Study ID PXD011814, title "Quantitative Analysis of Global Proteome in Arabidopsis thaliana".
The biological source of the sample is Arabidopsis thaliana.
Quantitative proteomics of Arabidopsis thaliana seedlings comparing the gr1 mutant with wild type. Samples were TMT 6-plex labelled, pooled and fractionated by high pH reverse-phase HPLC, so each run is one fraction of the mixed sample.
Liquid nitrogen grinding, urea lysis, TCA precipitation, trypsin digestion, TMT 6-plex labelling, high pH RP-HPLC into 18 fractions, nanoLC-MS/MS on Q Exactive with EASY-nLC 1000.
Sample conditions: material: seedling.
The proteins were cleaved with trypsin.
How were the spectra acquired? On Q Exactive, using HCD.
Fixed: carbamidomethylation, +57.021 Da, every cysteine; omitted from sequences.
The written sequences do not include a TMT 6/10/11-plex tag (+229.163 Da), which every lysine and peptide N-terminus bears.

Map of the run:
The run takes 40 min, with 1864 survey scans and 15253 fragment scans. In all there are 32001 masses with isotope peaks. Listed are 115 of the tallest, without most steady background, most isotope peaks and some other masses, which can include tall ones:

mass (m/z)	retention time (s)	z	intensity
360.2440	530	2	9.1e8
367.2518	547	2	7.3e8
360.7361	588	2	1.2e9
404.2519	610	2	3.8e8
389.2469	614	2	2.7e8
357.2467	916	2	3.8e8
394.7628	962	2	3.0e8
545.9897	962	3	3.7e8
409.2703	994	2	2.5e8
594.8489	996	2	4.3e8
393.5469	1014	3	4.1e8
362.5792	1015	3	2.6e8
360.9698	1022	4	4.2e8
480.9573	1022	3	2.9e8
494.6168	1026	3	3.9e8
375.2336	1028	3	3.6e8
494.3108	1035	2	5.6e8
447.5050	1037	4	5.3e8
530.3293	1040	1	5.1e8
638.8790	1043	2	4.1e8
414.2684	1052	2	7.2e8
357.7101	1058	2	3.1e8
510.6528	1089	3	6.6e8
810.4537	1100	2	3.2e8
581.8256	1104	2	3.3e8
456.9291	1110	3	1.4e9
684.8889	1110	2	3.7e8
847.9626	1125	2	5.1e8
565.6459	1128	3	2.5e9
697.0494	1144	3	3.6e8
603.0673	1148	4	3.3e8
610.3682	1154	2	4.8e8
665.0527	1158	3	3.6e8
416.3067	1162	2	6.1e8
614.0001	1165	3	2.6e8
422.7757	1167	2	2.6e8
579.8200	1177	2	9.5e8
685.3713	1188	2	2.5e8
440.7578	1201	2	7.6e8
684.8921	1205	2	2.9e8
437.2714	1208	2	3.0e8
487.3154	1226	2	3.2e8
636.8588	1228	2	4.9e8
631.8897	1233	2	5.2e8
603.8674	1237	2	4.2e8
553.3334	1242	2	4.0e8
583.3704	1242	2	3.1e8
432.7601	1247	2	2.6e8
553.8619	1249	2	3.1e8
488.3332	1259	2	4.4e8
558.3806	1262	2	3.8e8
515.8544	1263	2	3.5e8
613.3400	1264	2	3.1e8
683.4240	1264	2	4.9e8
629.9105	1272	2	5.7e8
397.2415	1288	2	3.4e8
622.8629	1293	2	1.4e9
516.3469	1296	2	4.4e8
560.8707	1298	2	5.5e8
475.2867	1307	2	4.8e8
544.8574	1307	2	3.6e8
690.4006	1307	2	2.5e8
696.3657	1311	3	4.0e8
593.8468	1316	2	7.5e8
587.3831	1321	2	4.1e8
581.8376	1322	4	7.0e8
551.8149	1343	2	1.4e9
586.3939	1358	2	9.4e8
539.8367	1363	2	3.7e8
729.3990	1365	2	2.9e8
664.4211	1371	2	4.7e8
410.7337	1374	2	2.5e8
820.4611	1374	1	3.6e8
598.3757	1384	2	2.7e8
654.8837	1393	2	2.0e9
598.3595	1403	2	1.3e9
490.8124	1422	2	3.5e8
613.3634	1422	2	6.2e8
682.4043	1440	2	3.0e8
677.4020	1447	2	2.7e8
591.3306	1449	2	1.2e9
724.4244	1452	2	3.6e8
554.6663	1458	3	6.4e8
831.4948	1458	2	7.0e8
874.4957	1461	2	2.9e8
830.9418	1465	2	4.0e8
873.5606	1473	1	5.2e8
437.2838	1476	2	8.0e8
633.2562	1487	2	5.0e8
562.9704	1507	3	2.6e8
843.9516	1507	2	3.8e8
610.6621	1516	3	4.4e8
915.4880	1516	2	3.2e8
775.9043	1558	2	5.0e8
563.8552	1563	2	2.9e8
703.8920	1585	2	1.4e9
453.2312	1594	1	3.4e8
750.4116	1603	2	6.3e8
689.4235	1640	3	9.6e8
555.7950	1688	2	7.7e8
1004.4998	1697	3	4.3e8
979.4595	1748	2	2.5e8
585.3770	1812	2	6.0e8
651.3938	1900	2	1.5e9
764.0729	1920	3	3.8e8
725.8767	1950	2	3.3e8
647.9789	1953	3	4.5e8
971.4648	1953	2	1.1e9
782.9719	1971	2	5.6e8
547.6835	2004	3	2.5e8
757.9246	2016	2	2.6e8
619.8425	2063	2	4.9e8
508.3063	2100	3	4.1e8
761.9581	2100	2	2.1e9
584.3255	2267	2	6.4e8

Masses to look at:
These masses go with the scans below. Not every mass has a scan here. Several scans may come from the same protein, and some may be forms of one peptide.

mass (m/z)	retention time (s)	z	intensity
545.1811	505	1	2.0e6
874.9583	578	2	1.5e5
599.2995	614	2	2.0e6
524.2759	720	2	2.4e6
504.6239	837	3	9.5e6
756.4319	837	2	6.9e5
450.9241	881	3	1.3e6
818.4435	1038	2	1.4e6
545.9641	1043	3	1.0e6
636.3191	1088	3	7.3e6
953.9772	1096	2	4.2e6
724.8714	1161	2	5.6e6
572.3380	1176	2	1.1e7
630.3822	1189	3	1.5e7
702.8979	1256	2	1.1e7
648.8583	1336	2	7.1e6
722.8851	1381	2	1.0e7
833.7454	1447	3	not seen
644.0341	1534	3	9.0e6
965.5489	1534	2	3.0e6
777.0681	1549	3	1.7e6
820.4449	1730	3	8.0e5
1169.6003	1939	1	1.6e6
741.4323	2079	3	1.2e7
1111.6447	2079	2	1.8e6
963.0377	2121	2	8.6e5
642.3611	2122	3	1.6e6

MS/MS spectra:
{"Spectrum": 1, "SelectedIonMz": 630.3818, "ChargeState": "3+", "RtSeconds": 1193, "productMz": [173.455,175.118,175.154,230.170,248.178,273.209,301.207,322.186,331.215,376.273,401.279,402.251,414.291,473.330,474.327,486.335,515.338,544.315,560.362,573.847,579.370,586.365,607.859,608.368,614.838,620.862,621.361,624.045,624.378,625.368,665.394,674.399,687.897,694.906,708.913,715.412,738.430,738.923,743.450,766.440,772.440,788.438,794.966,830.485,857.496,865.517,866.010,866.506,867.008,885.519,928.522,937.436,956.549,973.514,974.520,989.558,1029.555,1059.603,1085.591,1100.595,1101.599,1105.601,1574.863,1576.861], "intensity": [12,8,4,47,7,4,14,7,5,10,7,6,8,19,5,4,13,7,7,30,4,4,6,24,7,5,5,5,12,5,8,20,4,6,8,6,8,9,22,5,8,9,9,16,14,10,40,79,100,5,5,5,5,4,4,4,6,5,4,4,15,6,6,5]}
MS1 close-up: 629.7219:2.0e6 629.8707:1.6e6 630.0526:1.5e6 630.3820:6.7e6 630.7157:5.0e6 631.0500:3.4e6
Ions assigned: 230.170 is whole tag, 273.209 is a1, 301.207 is b1, 376.273 is y1, 414.291 is b2, 473.330 is y2, 515.338 is b3, 560.362 is y3, 573.847 is y6++, 608.368 is b7++, 624.378 is precursor-H2O+++, 665.394 is b8++, 674.399 is y4, 687.897 is y8++, 708.913 is b9++, 738.430 is y9++, 743.450 is b5, 794.966 is y10++
Proposed peptide: ALTIDKDNSPK (almost certain, 99%)

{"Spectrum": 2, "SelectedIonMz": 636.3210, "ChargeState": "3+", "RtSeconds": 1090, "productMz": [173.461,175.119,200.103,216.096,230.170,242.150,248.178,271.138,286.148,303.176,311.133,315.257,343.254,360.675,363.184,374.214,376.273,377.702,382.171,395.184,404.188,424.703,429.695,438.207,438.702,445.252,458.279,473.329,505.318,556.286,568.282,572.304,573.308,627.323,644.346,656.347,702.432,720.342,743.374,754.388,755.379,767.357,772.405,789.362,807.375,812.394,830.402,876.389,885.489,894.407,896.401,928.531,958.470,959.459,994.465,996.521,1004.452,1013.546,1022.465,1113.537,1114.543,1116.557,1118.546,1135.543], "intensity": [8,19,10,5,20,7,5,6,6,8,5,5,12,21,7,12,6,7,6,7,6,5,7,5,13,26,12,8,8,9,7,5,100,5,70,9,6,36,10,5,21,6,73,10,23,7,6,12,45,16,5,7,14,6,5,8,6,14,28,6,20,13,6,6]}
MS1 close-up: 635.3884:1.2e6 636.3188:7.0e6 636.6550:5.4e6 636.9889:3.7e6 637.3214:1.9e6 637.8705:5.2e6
Ions assigned: 175.119 is y1, 200.103 is internal QA, 216.096 is internal SQ, 230.170 is whole tag, 242.150 is internal QL, 271.138 is internal AQA, 286.148 is y2-NH3, 303.176 is y2, 315.257 is a1, 343.254 is b1, 374.214 is y3, 445.252 is y4, 458.279 is b2, 556.286 is y5-NH3, 573.308 is b3, 627.323 is y6-NH3, 644.346 is y6, 656.347 is b4-CH4SO, 720.342 is b4, 743.374 is b5-CH4SO, 755.379 is y7-NH3, 772.405 is y7, 789.362 is b5-H2O, 807.375 is b5, 830.402 is b6-CH4SO, 876.389 is b6-H2O, 885.489 is y8, 894.407 is b6, 958.470 is b7-CH4SO, 994.465 is a7, 996.521 is y9-NH3, 1004.452 is b7-H2O, 1013.546 is y9, 1022.465 is b7, 1135.543 is b8
Proposed peptide: IDDM[Oxidation]SSQLQAQAAQR (almost certain, 99%)

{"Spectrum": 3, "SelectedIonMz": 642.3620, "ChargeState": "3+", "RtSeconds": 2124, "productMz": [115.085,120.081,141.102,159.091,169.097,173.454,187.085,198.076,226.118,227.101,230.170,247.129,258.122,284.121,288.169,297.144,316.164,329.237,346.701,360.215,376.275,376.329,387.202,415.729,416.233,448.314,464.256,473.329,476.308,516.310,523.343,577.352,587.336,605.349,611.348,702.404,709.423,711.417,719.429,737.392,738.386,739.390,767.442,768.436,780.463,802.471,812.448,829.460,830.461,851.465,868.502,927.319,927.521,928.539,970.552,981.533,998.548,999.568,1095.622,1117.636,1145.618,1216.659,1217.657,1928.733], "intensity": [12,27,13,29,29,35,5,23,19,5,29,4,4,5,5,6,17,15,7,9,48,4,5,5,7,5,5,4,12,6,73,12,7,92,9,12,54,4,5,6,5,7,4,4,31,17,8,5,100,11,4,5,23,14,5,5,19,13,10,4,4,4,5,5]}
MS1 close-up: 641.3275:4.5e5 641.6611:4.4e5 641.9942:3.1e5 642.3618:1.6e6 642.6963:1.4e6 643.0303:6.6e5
Ions assigned: 120.081 is imm(F), 141.102 is internal PA-CO, 159.091 is imm(W), 169.097 is internal PA, 226.118 is internal PQ, 227.101 is internal EP, 230.170 is whole tag, 258.122 is internal AW, 316.164 is internal PAF, 329.237 is b1, 346.701 is y3-NH3++, 376.275 is y1, 387.202 is internal PAFA, 448.314 is a2, 476.308 is b2, 523.343 is y2, 577.352 is a3, 587.336 is b3-H2O, 605.349 is b3, 702.404 is b4, 709.423 is y3, 780.463 is y4, 802.471 is a5, 812.448 is b5-H2O, 830.461 is b5, 927.521 is b6, 970.552 is a7, 981.533 is b7-NH3, 998.548 is b7, 1095.622 is y7, 1145.618 is b8, 1216.659 is b9, 1217.657 is b9 isotope
Proposed peptide: VFEPQPAFAWFK (almost certain, 99%)

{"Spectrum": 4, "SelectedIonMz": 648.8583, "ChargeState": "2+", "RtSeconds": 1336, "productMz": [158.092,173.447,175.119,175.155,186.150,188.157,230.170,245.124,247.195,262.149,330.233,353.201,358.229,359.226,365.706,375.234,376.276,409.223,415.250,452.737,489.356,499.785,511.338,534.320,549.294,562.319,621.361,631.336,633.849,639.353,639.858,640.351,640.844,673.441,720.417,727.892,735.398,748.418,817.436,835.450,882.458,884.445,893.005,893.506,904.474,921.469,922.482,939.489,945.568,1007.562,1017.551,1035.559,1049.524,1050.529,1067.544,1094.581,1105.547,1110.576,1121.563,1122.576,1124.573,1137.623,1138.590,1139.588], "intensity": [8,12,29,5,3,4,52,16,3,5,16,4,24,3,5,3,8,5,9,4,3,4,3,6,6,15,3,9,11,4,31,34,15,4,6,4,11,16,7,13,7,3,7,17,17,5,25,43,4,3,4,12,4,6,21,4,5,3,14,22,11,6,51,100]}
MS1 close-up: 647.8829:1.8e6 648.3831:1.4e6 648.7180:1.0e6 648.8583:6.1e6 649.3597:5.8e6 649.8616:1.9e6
Ions assigned: 158.092 is y1-NH3, 175.119 is y1, 230.170 is whole tag, 245.124 is y2-NH3, 262.149 is y2, 330.233 is a1, 358.229 is b1, 375.234 is y3, 415.250 is b2, 534.320 is a3, 549.294 is y5, 562.319 is b3, 631.336 is b4-H2O, 639.858 is precursor-H2O++, 640.351 is precursor-NH3++, 735.398 is y7, 748.418 is b5, 817.436 is b6-H2O, 835.450 is b6, 882.458 is y8, 904.474 is b7-H2O, 921.469 is y9-H2O, 922.482 is b7, 939.489 is y9, 1017.551 is b8-H2O, 1035.559 is b8
Proposed peptide: QGFSVSSLSR (almost certain, 99%)

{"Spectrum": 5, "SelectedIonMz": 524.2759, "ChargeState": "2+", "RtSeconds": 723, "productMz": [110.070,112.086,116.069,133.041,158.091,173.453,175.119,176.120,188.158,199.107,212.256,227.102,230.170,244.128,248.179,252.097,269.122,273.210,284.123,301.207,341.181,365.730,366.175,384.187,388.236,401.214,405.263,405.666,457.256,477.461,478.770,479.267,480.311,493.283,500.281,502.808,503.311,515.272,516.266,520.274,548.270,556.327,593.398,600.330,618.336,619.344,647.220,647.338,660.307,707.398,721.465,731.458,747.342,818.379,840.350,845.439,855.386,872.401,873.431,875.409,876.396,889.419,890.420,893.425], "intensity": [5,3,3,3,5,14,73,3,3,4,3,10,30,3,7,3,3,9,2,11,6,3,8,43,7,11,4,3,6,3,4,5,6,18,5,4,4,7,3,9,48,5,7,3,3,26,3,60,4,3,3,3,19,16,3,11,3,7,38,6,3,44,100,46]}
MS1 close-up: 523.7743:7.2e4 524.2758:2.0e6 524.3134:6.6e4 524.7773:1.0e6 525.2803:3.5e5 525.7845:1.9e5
Ions assigned: 112.086 is imm(R-NH3), 133.041 is imm(C(cam)), 158.091 is y1-NH3, 175.119 is y1, 176.120 is y1 isotope, 199.107 is internal PE-CO, 227.102 is internal PE, 230.170 is whole tag, 273.210 is a1, 301.207 is b1, 384.187 is y3-NH3, 388.236 is b2, 401.214 is y3, 500.281 is y4, 515.272 is precursor-H2O++, 520.274 is a3, 548.270 is b3, 619.344 is a4, 647.338 is b4, 660.307 is y5, 747.342 is y6, 845.439 is a6, 873.431 is b6
Proposed peptide: ASCVPER (almost certain, 98%)

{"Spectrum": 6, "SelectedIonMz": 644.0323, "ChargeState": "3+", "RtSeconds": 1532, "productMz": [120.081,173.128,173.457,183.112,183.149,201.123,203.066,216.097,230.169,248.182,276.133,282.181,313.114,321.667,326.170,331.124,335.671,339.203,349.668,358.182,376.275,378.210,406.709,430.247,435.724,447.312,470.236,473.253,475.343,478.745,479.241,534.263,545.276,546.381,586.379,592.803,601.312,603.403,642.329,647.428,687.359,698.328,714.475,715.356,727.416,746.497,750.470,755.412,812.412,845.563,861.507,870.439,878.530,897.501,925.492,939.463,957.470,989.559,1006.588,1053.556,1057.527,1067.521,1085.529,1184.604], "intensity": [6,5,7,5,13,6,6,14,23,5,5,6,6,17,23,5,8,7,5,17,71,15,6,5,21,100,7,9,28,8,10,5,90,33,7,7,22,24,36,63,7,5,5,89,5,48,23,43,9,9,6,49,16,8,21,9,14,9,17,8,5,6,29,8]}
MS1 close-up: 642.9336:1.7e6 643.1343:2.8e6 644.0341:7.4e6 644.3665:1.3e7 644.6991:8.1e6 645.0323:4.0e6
Ions assigned: 173.128 is internal VT-CO, 183.112 is internal VT-H2O, 201.123 is internal VT, 203.066 is internal DS, 216.097 is internal SQ, 230.169 is whole tag, 313.114 is internal DSQ-H2O, 326.170 is internal DPL, 331.124 is internal DSQ, 376.275 is y1, 430.247 is b2, 447.312 is y2, 545.276 is b3, 546.381 is y3, 642.329 is b4, 647.428 is y4, 727.416 is a5, 746.497 is y5, 755.412 is b5, 845.563 is y6, 870.439 is b6, 939.463 is b7-H2O, 957.470 is b7, 1057.527 is a8, 1067.521 is b8-H2O, 1085.529 is b8, 1184.604 is b9
Proposed peptide: EADPLDSQVVTVAK (almost certain, 99%)

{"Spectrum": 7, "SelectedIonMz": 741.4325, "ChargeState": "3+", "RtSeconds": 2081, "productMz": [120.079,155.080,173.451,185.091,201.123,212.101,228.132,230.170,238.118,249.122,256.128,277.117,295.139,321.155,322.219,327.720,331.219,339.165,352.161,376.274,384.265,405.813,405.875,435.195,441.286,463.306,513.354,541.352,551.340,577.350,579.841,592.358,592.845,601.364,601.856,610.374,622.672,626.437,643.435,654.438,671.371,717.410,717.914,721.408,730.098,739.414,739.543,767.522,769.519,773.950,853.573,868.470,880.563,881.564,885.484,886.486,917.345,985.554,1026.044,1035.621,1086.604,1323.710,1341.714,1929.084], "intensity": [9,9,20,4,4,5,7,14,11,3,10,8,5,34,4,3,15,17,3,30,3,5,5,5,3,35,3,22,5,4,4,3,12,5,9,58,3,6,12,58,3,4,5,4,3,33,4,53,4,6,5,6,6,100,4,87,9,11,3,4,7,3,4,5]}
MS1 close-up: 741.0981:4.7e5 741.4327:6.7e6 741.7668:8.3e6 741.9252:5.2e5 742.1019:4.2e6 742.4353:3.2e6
Ions assigned: 120.079 is imm(F), 155.080 is internal PG, 201.123 is internal TV, 212.101 is internal NP, 228.132 is internal IN, 230.170 is whole tag, 238.118 is internal PGT-H2O, 249.122 is internal FE-CO, 256.128 is internal PGT, 277.117 is internal FE, 331.219 is b1, 376.274 is y1, 463.306 is y2, 513.354 is a3, 541.352 is b3, 592.358 is y3-H2O, 610.374 is y3, 654.438 is b4, 671.371 is y10++, 721.408 is y4-H2O, 739.414 is y4, 767.522 is b5, 853.573 is a6, 868.470 is y5-H2O, 881.564 is b6, 886.486 is y5, 985.554 is y6, 1086.604 is y7, 1323.710 is y10-H2O, 1341.714 is y10
Proposed peptide: TPLLINPGTTVFEFSK (almost certain, 99%)

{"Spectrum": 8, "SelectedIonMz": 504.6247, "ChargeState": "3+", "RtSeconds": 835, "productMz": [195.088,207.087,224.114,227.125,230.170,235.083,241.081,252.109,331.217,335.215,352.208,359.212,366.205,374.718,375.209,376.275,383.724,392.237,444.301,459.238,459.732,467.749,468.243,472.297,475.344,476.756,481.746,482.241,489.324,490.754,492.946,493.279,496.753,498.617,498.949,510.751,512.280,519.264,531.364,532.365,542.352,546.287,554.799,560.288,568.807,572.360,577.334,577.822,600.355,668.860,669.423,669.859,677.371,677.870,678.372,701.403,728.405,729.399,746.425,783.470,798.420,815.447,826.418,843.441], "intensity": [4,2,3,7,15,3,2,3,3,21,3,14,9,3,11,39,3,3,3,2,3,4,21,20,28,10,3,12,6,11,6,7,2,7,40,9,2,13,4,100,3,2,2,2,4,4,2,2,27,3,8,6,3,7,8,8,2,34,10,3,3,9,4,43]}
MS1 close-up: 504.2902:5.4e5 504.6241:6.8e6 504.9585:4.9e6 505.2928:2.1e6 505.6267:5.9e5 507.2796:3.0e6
Ions assigned: 195.088 is internal HG, 224.114 is internal NH-CO, 230.170 is whole tag, 252.109 is internal NH, 331.217 is a1, 335.215 is y4++, 359.212 is b1, 376.275 is y1, 383.724 is y5-NH3++, 392.237 is y5++, 444.301 is a2, 472.297 is b2, 475.344 is y2, 481.746 is b6-H2O++, 482.241 is b6-NH3++, 490.754 is b6++, 498.617 is precursor-H2O+++, 498.949 is precursor-NH3+++, 510.751 is b7-NH3++, 519.264 is b7++, 532.365 is y3, 560.288 is b8-NH3++, 572.360 is a3, 577.334 is y8++, 600.355 is b3, 669.423 is y4, 701.403 is a4, 729.399 is b4, 783.470 is y5, 815.447 is a5, 826.418 is b5-NH3, 843.441 is b5
Proposed peptide: ELQENHGVK (almost certain, 99%)

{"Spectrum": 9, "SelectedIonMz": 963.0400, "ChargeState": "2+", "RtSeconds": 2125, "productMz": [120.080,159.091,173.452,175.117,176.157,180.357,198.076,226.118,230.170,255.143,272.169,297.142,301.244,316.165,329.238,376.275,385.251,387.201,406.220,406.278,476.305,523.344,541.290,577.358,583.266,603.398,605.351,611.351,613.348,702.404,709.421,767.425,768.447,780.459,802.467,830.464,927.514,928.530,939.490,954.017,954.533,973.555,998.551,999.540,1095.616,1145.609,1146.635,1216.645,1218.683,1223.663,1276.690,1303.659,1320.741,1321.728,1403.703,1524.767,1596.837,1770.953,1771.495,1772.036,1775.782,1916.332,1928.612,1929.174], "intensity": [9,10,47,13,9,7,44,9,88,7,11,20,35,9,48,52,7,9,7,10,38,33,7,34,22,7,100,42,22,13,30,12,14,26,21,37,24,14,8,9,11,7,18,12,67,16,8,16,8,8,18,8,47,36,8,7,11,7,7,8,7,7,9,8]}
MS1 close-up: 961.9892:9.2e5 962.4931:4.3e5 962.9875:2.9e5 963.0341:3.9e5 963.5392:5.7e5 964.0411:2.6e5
The same neutral mass as scan 3, at another charge and at about the same time. Shared peaks include scan 3's b7, b8, b9, y1, y2, y3, y4 and y7.
Ions assigned: 120.080 is imm(F), 159.091 is imm(W), 226.118 is internal PQ, 230.170 is whole tag, 301.244 is a1, 316.165 is internal PAF, 329.238 is b1, 376.275 is y1, 387.201 is internal PAFA, 476.305 is b2, 523.344 is y2, 577.358 is a3, 605.351 is b3, 702.404 is b4, 709.421 is y3, 780.459 is y4, 802.467 is a5, 830.464 is b5, 927.514 is b6, 954.533 is precursor-NH3++, 998.551 is b7, 1095.616 is y7, 1145.609 is b8, 1216.645 is b9, 1223.663 is y8, 1320.741 is y9, 1596.837 is y11
Proposed peptide: VFEPQPAFAWFK (almost certain, 99%)

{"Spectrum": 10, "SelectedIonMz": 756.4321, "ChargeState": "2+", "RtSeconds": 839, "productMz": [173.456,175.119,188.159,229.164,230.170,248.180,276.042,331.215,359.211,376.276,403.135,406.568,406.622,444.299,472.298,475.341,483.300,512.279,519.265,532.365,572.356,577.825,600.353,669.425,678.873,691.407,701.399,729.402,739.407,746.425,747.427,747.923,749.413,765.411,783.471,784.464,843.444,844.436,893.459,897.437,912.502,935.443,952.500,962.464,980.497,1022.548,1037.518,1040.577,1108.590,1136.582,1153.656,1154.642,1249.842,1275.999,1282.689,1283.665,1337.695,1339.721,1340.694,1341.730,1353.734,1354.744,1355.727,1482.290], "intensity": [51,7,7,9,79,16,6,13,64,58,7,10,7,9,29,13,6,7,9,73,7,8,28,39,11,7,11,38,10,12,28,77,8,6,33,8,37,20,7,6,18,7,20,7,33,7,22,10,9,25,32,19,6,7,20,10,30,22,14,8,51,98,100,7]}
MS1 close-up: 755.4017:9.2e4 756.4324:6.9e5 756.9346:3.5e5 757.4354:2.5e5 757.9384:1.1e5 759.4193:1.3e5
The same neutral mass as scan 8, in a different charge state and at about the same time. Recurring here: scan 8's b4, b5, b7++, y1, y2, y3, y4 and y5.
Ions assigned: 230.170 is whole tag, 331.215 is a1, 359.211 is b1, 376.276 is y1, 444.299 is a2, 472.298 is b2, 475.341 is y2, 512.279 is y7-NH3++, 519.265 is b7++, 532.365 is y3, 572.356 is a3, 600.353 is b3, 669.425 is y4, 701.399 is a4, 729.402 is b4, 747.427 is precursor-H2O++, 747.923 is precursor-NH3++, 783.471 is y5, 843.444 is b5, 912.502 is y6, 952.500 is a6, 980.497 is b6, 1022.548 is y7-H2O, 1037.518 is b7, 1040.577 is y7, 1108.590 is a8, 1136.582 is b8, 1153.656 is y8
Proposed peptide: ELQENHGVK (almost certain, 99%)

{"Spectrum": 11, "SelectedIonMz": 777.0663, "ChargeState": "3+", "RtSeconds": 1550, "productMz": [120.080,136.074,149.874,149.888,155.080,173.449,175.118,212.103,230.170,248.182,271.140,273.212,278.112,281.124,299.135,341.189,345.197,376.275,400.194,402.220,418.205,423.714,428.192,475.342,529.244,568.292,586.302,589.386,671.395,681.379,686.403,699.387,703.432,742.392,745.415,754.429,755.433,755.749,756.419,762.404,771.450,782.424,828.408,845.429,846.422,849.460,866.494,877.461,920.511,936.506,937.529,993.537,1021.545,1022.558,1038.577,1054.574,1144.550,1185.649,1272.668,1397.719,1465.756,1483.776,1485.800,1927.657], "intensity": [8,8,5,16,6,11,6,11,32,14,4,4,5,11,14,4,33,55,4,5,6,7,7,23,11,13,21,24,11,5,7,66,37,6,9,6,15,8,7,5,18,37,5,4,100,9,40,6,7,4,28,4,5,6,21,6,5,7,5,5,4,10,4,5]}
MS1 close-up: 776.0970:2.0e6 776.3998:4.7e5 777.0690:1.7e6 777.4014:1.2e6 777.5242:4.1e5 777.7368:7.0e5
Ions assigned: 120.080 is imm(F), 136.074 is imm(Y), 155.080 is internal GP, 212.103 is internal PGG, 230.170 is whole tag, 278.112 is internal YN, 299.135 is internal PGGS, 345.197 is b1, 376.275 is y1, 402.220 is b2, 475.342 is y2, 568.292 is b4-H2O, 586.302 is b4, 589.386 is y3, 671.395 is a5, 681.379 is b5-H2O, 686.403 is y4-NH3, 699.387 is b5, 703.432 is y4, 742.392 is y12++, 782.424 is b6-CH4SO, 828.408 is b6-H2O, 846.422 is b6, 849.460 is y5-NH3, 866.494 is y5, 920.511 is y6-NH3, 937.529 is y6, 1021.545 is y7-NH3, 1038.577 is y7, 1144.550 is b10, 1185.649 is y8, 1272.668 is y9, 1465.756 is y12-H2O, 1483.776 is y12
Proposed peptide: N[Deamidated]GPSLM[Oxidation]PGGSFTAYNNVK (almost certain, 99%)

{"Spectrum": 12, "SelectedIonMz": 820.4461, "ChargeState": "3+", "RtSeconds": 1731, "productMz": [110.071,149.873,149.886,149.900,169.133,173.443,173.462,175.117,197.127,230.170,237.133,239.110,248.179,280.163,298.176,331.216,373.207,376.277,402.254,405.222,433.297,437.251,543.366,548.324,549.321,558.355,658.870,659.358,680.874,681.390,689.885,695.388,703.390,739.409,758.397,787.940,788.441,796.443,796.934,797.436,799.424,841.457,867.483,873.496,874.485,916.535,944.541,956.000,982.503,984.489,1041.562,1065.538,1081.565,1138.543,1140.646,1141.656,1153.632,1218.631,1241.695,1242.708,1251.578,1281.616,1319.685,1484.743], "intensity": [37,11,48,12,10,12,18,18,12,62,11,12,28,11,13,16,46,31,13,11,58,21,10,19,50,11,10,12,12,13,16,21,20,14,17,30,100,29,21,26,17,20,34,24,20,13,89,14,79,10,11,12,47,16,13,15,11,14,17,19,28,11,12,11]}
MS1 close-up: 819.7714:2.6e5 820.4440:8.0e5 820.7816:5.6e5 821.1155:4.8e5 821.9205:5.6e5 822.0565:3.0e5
Ions assigned: 110.071 is imm(H), 169.133 is internal PV-CO, 197.127 is internal PV, 230.170 is whole tag, 237.133 is internal HV, 280.163 is internal PVT-H2O, 298.176 is internal PVT, 331.216 is b1, 376.277 is y1, 402.254 is b2, 433.297 is y2, 437.251 is internal VTHV, 548.324 is y3, 549.321 is b3, 680.874 is b12-H2O++, 689.885 is b12++, 695.388 is y4, 703.390 is b5, 739.409 is b13++, 758.397 is y12++, 787.940 is b14-H2O++, 796.443 is y5, 796.934 is b14++, 797.436 is b14++ isotope, 867.483 is y6, 873.496 is b7, 916.535 is a8, 944.541 is b8, 956.000 is y17++, 982.503 is y7, 1081.565 is y8, 1140.646 is b10, 1141.656 is b10 isotope, 1218.631 is y9, 1241.695 is b11, 1242.708 is b11 isotope, 1319.685 is y10
Proposed peptide: TAFPGLGAPVTHVDATFDGK (almost certain, 99%)

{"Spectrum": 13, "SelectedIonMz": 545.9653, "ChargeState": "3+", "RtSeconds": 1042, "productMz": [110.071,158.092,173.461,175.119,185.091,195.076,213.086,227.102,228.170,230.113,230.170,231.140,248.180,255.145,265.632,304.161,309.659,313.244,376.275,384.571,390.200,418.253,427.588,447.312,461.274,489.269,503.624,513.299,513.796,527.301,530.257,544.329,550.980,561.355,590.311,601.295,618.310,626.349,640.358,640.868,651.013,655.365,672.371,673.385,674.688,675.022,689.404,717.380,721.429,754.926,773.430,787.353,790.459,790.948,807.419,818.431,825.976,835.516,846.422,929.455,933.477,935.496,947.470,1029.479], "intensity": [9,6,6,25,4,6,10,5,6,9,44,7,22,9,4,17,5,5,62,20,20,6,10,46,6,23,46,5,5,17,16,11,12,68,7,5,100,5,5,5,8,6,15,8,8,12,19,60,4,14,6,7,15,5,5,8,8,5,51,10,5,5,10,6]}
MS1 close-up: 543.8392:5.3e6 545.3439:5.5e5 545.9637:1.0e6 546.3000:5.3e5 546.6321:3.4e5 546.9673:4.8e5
Ions assigned: 230.113 is internal TQ, 230.170 is whole tag, 376.275 is y1, 390.200 is b1, 447.312 is y2, 461.274 is a2, 489.269 is b2, 544.329 is y3-NH3, 561.355 is y3, 590.311 is a3, 618.310 is b3, 717.380 is b4, 773.430 is y5-NH3, 790.459 is y5, 818.431 is a5, 846.422 is b5, 929.455 is b6-H2O, 947.470 is b6
Proposed peptide: CVEVETQNAK (almost certain, 99%)

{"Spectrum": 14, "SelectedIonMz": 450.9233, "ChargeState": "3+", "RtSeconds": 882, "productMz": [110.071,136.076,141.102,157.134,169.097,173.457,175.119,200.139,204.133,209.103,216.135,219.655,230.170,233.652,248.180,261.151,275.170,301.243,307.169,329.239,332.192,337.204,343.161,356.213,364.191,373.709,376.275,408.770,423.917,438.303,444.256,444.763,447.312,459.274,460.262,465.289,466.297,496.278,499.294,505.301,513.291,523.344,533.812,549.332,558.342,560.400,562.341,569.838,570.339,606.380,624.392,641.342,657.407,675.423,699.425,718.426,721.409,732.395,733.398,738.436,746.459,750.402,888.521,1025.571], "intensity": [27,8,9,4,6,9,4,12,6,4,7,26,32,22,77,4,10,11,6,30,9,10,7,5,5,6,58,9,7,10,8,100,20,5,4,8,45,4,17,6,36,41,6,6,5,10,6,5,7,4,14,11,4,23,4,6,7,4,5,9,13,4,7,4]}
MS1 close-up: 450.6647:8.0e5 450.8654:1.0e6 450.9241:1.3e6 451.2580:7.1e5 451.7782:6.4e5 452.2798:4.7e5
Ions assigned: 110.071 is imm(H), 230.170 is whole tag, 233.652 is b2++, 301.243 is a1, 307.169 is b3++, 329.239 is b1, 364.191 is b4++, 376.275 is y1, 438.303 is a2, 466.297 is b2, 523.344 is y2, 549.332 is b3-CH4SO, 606.380 is y3-H2O, 624.392 is y3, 721.409 is y4-NH3, 738.436 is y4
Proposed peptide: VHM[Oxidation]NTFK (almost certain, 99%)

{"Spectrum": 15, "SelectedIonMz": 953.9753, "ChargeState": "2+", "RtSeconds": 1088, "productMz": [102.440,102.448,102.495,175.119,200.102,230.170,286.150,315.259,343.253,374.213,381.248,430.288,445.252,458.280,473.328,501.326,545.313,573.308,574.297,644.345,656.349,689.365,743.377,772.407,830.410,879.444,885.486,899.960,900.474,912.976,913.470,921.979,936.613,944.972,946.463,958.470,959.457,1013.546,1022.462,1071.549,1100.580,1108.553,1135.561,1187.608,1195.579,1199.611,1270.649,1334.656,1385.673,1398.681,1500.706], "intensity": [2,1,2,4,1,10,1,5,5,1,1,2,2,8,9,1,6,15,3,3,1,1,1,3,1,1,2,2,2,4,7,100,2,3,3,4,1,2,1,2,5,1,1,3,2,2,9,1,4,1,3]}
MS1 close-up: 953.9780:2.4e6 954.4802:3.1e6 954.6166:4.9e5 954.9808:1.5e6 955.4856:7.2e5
The same neutral mass as scan 2, in a different charge state and at about the same time. Shared peaks include that scan's b8, y1, y3, y4, y6, y7, y8 and y9.
Ions assigned: 175.119 is y1, 230.170 is whole tag, 286.150 is y2-NH3, 315.259 is a1, 343.253 is b1, 374.213 is y3, 430.288 is a2, 445.252 is y4, 458.280 is b2, 545.313 is a3, 573.308 is b3, 644.345 is y6, 743.377 is b5-CH4SO, 772.407 is y7, 830.410 is b6-CH4SO, 885.486 is y8, 921.979 is precursor-CH4SO++, 944.972 is precursor-H2O++, 958.470 is b7-CH4SO, 1013.546 is y9, 1022.462 is b7, 1071.549 is b8-CH4SO, 1100.580 is y10, 1135.561 is b8, 1187.608 is y11, 1199.611 is b9-CH4SO, 1270.649 is y12-CH4SO, 1334.656 is b10, 1385.673 is y13-CH4SO, 1500.706 is y14-CH4SO
Proposed peptide: IDDM[Oxidation]SSQLQAQAAQR (almost certain, 99%)

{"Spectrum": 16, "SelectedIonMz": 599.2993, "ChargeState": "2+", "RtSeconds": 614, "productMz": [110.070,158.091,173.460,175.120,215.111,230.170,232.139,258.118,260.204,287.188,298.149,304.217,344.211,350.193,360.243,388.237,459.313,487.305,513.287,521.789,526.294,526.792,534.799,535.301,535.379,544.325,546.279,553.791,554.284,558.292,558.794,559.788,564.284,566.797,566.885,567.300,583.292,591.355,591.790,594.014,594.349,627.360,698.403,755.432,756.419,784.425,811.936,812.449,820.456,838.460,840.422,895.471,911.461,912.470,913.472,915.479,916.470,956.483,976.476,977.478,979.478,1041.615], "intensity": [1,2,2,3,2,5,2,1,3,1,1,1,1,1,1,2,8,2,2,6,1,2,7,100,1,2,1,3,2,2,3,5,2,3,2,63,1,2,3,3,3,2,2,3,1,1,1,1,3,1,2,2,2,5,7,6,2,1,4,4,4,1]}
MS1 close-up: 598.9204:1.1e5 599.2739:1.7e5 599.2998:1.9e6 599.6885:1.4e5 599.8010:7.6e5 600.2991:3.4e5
Ions assigned: 158.091 is y1-NH3, 175.120 is y1, 215.111 is y2-NH3, 230.170 is whole tag, 232.139 is y2, 287.188 is b1, 360.243 is a2, 388.237 is b2, 459.313 is a3, 487.305 is b3, 544.325 is b4, 567.300 is precursor-CH4SO++, 627.360 is b5-CH4SO, 698.403 is b6-CH4SO
Proposed peptide: GTVGM[Oxidation]AGM[Oxidation]GR (highly likely, 90%)

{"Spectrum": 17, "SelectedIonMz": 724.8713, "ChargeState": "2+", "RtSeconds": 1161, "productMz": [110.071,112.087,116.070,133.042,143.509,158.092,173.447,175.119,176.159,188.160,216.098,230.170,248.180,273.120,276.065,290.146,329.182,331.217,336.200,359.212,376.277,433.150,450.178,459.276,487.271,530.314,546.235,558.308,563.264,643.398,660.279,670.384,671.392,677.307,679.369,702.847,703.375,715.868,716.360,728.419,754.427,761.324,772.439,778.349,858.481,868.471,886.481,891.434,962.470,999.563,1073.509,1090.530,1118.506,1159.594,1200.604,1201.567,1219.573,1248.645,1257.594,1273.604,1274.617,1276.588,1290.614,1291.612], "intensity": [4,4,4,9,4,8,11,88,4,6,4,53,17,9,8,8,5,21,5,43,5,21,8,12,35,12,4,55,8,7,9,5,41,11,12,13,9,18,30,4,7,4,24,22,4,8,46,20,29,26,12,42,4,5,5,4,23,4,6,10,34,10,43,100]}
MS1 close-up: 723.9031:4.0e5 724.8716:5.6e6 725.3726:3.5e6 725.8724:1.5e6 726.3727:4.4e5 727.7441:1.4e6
Ions assigned: 112.087 is imm(R-NH3), 133.042 is imm(C(cam)), 158.092 is y1-NH3, 175.119 is y1, 216.098 is internal TN, 230.170 is whole tag, 273.120 is y2-NH3, 276.065 is internal CD, 290.146 is y2, 329.182 is internal ITN, 331.217 is a1, 359.212 is b1, 433.150 is y3-NH3, 450.178 is y3, 459.276 is a2, 487.271 is b2, 530.314 is a3, 546.235 is y4-NH3, 558.308 is b3, 563.264 is y4, 643.398 is a4, 660.279 is y5-NH3, 671.392 is b4, 677.307 is y5, 715.868 is precursor-H2O++, 716.360 is precursor-NH3++, 754.427 is b5-H2O, 761.324 is y6-NH3, 772.439 is b5, 778.349 is y6, 858.481 is a6, 868.471 is b6-H2O, 886.481 is b6, 891.434 is y7, 962.470 is y8, 999.563 is b7, 1073.509 is y9-NH3, 1090.530 is y9, 1159.594 is b8, 1257.594 is b9-NH3, 1274.617 is b9
Proposed peptide: EQAITNLCDR (almost certain, 99%)

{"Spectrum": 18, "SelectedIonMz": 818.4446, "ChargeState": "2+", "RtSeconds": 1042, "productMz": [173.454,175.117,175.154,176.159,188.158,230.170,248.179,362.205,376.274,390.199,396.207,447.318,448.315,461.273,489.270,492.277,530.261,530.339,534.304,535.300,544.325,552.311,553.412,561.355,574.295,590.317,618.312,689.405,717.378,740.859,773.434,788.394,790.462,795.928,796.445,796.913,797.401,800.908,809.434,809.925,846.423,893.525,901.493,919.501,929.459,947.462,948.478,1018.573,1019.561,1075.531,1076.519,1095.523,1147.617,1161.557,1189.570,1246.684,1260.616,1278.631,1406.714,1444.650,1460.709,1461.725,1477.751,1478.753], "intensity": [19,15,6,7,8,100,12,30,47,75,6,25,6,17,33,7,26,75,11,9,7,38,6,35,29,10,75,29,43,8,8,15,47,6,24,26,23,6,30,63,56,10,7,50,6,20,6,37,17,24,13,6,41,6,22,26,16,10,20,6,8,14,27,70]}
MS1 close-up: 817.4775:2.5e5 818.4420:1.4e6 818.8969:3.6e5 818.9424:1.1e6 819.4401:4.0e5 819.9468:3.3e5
The same neutral mass as scan 13, at another charge and at about the same time. The peaks in common include scan 13's b3, b4, b5, b6, y1, y2, y3 and y5.
Ions assigned: 230.170 is whole tag, 362.205 is a1, 376.274 is y1, 390.199 is b1, 447.318 is y2, 461.273 is a2, 489.270 is b2, 544.325 is y3-NH3, 561.355 is y3, 590.317 is a3, 618.312 is b3, 717.378 is b4, 773.434 is y5-NH3, 790.462 is y5, 809.434 is precursor-H2O++, 809.925 is precursor-NH3++, 846.423 is b5, 901.493 is y6-H2O, 919.501 is y6, 929.459 is b6-H2O, 947.462 is b6, 1018.573 is y7, 1075.531 is b7, 1147.617 is y8, 1189.570 is b8, 1246.684 is y9, 1260.616 is b9
Proposed peptide: CVEVETQNAK (almost certain, 99%)

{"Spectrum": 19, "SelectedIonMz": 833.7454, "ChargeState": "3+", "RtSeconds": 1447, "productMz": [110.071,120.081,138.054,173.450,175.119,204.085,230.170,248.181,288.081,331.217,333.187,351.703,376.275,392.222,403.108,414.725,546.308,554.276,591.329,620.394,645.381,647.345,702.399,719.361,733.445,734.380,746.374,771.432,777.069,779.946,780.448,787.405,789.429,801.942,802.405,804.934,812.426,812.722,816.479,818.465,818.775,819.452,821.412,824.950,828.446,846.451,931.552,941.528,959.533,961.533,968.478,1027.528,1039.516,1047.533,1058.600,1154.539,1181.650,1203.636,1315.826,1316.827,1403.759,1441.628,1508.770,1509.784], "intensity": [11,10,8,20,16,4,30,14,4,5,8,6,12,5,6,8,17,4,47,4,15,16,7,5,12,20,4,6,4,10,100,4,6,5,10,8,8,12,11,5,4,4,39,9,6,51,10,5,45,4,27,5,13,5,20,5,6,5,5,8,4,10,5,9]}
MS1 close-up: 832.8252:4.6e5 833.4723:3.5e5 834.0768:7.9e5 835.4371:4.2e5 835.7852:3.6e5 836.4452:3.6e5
Ions assigned: 120.081 is imm(F), 175.119 is y1, 230.170 is whole tag, 288.081 is internal GDD, 331.217 is b1, 333.187 is y3, 403.108 is internal GDDD, 546.308 is b3, 645.381 is b4, 647.345 is y7, 702.399 is b5, 734.380 is y8, 789.429 is b6, 821.412 is y9, 828.446 is b7-H2O, 846.451 is b7, 941.528 is b8-H2O, 959.533 is b8, 968.478 is y10, 1039.516 is y11, 1058.600 is b9, 1154.539 is y12, 1441.628 is y15
Proposed peptide: TSQVGSGLVGDDDAFSSGGTVSAR (almost certain, 99%)

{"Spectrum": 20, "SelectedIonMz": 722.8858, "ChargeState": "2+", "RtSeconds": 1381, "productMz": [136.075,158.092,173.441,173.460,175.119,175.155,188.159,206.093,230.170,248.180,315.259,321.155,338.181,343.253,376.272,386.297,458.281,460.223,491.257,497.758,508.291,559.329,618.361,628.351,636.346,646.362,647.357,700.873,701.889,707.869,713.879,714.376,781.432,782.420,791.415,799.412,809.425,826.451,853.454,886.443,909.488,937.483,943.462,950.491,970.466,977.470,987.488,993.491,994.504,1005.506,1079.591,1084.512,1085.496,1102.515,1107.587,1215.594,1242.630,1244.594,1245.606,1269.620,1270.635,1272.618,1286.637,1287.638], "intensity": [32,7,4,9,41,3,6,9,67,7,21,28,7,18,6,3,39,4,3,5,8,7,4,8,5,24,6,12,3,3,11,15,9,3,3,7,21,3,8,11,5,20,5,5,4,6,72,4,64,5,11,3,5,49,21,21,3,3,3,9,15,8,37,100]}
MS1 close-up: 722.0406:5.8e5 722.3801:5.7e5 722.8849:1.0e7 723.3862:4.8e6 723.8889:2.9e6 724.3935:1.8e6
Ions assigned: 136.075 is imm(Y), 158.092 is y1-NH3, 175.119 is y1, 230.170 is whole tag, 315.259 is a1, 321.155 is y2-NH3, 338.181 is y2, 343.253 is b1, 458.281 is b2, 491.257 is y4-NH3, 508.291 is y4, 559.329 is b3, 618.361 is a4, 628.351 is b4-H2O, 636.346 is y5, 646.362 is b4, 713.879 is precursor-H2O++, 714.376 is precursor-NH3++, 781.432 is a5, 791.415 is b5-H2O, 799.412 is y6, 809.425 is b5, 886.443 is y7, 909.488 is a6, 937.483 is b6, 970.466 is y8-NH3, 977.470 is b7-NH3, 987.488 is y8, 994.504 is b7, 1079.591 is a8, 1084.512 is y9-H2O, 1085.496 is y9-NH3, 1102.515 is y9, 1107.587 is b8
Proposed peptide: IDTSYQGIYR (almost certain, 99%)

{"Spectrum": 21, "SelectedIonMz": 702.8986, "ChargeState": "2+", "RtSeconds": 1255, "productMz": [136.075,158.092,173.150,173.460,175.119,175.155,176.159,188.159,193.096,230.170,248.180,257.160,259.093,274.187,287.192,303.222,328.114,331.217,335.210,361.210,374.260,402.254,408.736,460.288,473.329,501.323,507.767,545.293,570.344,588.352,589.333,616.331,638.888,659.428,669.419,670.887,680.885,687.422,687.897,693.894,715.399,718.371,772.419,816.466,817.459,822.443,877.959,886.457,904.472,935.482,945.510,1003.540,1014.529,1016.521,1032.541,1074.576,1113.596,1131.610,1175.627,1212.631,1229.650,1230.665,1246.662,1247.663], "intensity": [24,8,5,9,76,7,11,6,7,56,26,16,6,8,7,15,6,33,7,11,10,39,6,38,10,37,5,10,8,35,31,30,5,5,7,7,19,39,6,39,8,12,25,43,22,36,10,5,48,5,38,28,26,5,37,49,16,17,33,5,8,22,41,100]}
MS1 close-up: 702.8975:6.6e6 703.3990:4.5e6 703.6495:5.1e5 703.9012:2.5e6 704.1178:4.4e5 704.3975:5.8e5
Ions assigned: 158.092 is y1-NH3, 175.119 is y1, 230.170 is whole tag, 257.160 is y2-NH3, 259.093 is internal EE, 274.187 is y2, 303.222 is a1, 331.217 is b1, 374.260 is a2, 402.254 is b2, 460.288 is y4, 473.329 is a3, 501.323 is b3, 570.344 is b4-H2O, 588.352 is b4, 589.333 is y5, 659.428 is a5, 687.422 is b5, 693.894 is precursor-H2O++, 718.371 is y6, 816.466 is b6, 886.457 is y8-H2O, 904.472 is y8, 945.510 is b7, 1003.540 is y9, 1014.529 is b8-H2O, 1032.541 is b8, 1074.576 is y10, 1113.596 is b9-H2O, 1131.610 is b9
Proposed peptide: TAVSVEESVVR (almost certain, 99%)

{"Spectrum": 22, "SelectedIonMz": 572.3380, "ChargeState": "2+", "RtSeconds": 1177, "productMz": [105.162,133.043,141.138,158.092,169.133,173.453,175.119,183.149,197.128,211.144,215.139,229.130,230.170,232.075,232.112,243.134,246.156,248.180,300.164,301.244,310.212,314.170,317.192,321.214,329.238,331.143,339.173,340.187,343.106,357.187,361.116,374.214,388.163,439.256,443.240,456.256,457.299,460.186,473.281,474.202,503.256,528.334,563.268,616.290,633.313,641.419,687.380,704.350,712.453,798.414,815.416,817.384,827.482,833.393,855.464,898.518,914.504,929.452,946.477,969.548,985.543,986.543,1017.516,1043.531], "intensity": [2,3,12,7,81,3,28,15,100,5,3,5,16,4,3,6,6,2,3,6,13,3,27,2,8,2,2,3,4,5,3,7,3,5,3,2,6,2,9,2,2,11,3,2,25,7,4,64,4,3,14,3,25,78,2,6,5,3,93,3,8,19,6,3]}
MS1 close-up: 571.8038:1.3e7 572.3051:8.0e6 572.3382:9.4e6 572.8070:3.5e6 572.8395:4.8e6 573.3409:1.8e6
Ions assigned: 158.092 is y1-NH3, 175.119 is y1, 229.130 is y2-NH3, 230.170 is whole tag, 246.156 is y2, 300.164 is y3-NH3, 301.244 is a1, 317.192 is y3, 329.238 is b1, 457.299 is b2, 503.256 is y5, 528.334 is b3, 641.419 is b4, 687.380 is y7, 712.453 is b5, 798.414 is y8-NH3, 827.482 is b6, 898.518 is b7, 969.548 is b8
Proposed peptide: VQAIADAAR (almost certain, 99%)

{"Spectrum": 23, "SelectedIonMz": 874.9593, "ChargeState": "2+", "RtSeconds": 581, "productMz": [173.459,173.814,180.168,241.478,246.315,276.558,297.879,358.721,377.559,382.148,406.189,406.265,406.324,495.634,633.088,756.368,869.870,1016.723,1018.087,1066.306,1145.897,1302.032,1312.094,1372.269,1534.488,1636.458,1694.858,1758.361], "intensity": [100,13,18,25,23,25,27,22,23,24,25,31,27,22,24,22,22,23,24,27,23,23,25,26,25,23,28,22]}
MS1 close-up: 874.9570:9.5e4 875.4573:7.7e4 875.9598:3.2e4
Ions assigned: -
Proposed peptide: unknown

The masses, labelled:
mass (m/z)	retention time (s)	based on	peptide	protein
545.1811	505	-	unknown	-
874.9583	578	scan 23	unknown	-
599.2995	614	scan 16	GTVGM[Oxidation]AGM[Oxidation]GR	a variant or close relative of hypothetical protein (A0A7G2DQB0)
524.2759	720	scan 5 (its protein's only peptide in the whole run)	ASCVPER	Outer membrane OMP85 family protein (A0A5S9Y1Z2) (rests on one peptide)
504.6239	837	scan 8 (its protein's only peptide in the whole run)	ELQENHGVK	LTA3 (rests on one peptide)
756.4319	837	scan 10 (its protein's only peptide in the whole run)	ELQENHGVK	LTA3 (rests on one peptide)
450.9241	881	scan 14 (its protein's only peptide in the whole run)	VHM[Oxidation]NTFK	RFS5 (or a close relative) (rests on one peptide)
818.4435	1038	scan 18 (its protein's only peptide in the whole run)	CVEVETQNAK	At4g33500 (rests on one peptide)
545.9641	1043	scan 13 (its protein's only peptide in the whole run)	CVEVETQNAK	At4g33500 (rests on one peptide)
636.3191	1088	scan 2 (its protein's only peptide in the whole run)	IDDM[Oxidation]SSQLQAQAAQR	At4g10480 (rests on one peptide)
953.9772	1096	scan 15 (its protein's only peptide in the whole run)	IDDM[Oxidation]SSQLQAQAAQR	At4g10480 (rests on one peptide)
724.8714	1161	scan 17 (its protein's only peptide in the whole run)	EQAITNLCDR	RPN6 (rests on one peptide)
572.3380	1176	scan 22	VQAIADAAR	AT5G66420 protein (Q9FJZ7)
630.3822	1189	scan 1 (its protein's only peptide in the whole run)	ALTIDKDNSPK	At1g06550 (rests on one peptide)
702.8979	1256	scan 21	TAVSVEESVVR	AT5G66420 protein (Q9FJZ7)
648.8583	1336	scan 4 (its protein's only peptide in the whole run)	QGFSVSSLSR	NAD(P)-binding Rossmann-fold superfamily protein (Q949S7) (rests on one peptide)
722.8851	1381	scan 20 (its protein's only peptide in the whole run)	IDTSYQGIYR	GrpE protein homolog (A0A5S9WM58) (rests on one peptide)
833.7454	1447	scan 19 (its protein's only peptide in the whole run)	TSQVGSGLVGDDDAFSSGGTVSAR	CPSF160 (rests on one peptide)
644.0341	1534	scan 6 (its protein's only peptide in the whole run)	EADPLDSQVVTVAK	ILL4 (rests on one peptide)
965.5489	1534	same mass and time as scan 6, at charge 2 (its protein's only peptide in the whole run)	EADPLDSQVVTVAK	ILL4 (rests on one peptide)
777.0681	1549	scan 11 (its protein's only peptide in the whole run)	N[Deamidated]GPSLM[Oxidation]PGGSFTAYNNVK	PGD3 (rests on one peptide)
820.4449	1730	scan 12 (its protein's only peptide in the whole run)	TAFPGLGAPVTHVDATFDGK	Dem-like protein (Q9SZB7) (rests on one peptide)
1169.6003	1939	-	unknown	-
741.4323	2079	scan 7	TPLLINPGTTVFEFSK	hypothetical protein (A0A7G2DQB0)
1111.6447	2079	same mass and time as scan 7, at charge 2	TPLLINPGTTVFEFSK	hypothetical protein (A0A7G2DQB0)
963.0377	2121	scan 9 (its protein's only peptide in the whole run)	VFEPQPAFAWFK	TAR2 (rests on one peptide)
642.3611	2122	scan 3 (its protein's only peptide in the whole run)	VFEPQPAFAWFK	TAR2 (rests on one peptide)

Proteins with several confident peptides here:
- Scans 7 and 16: 2 peptides of hypothetical protein (AT9943_LOCUS201, A0A7G2DQB0) or of its close relatives.
- Scans 21 and 22: 2 peptides of AT5G66420 protein (At5g66420, Q9FJZ7). These scans cover residues 672-691 of its 754 residues.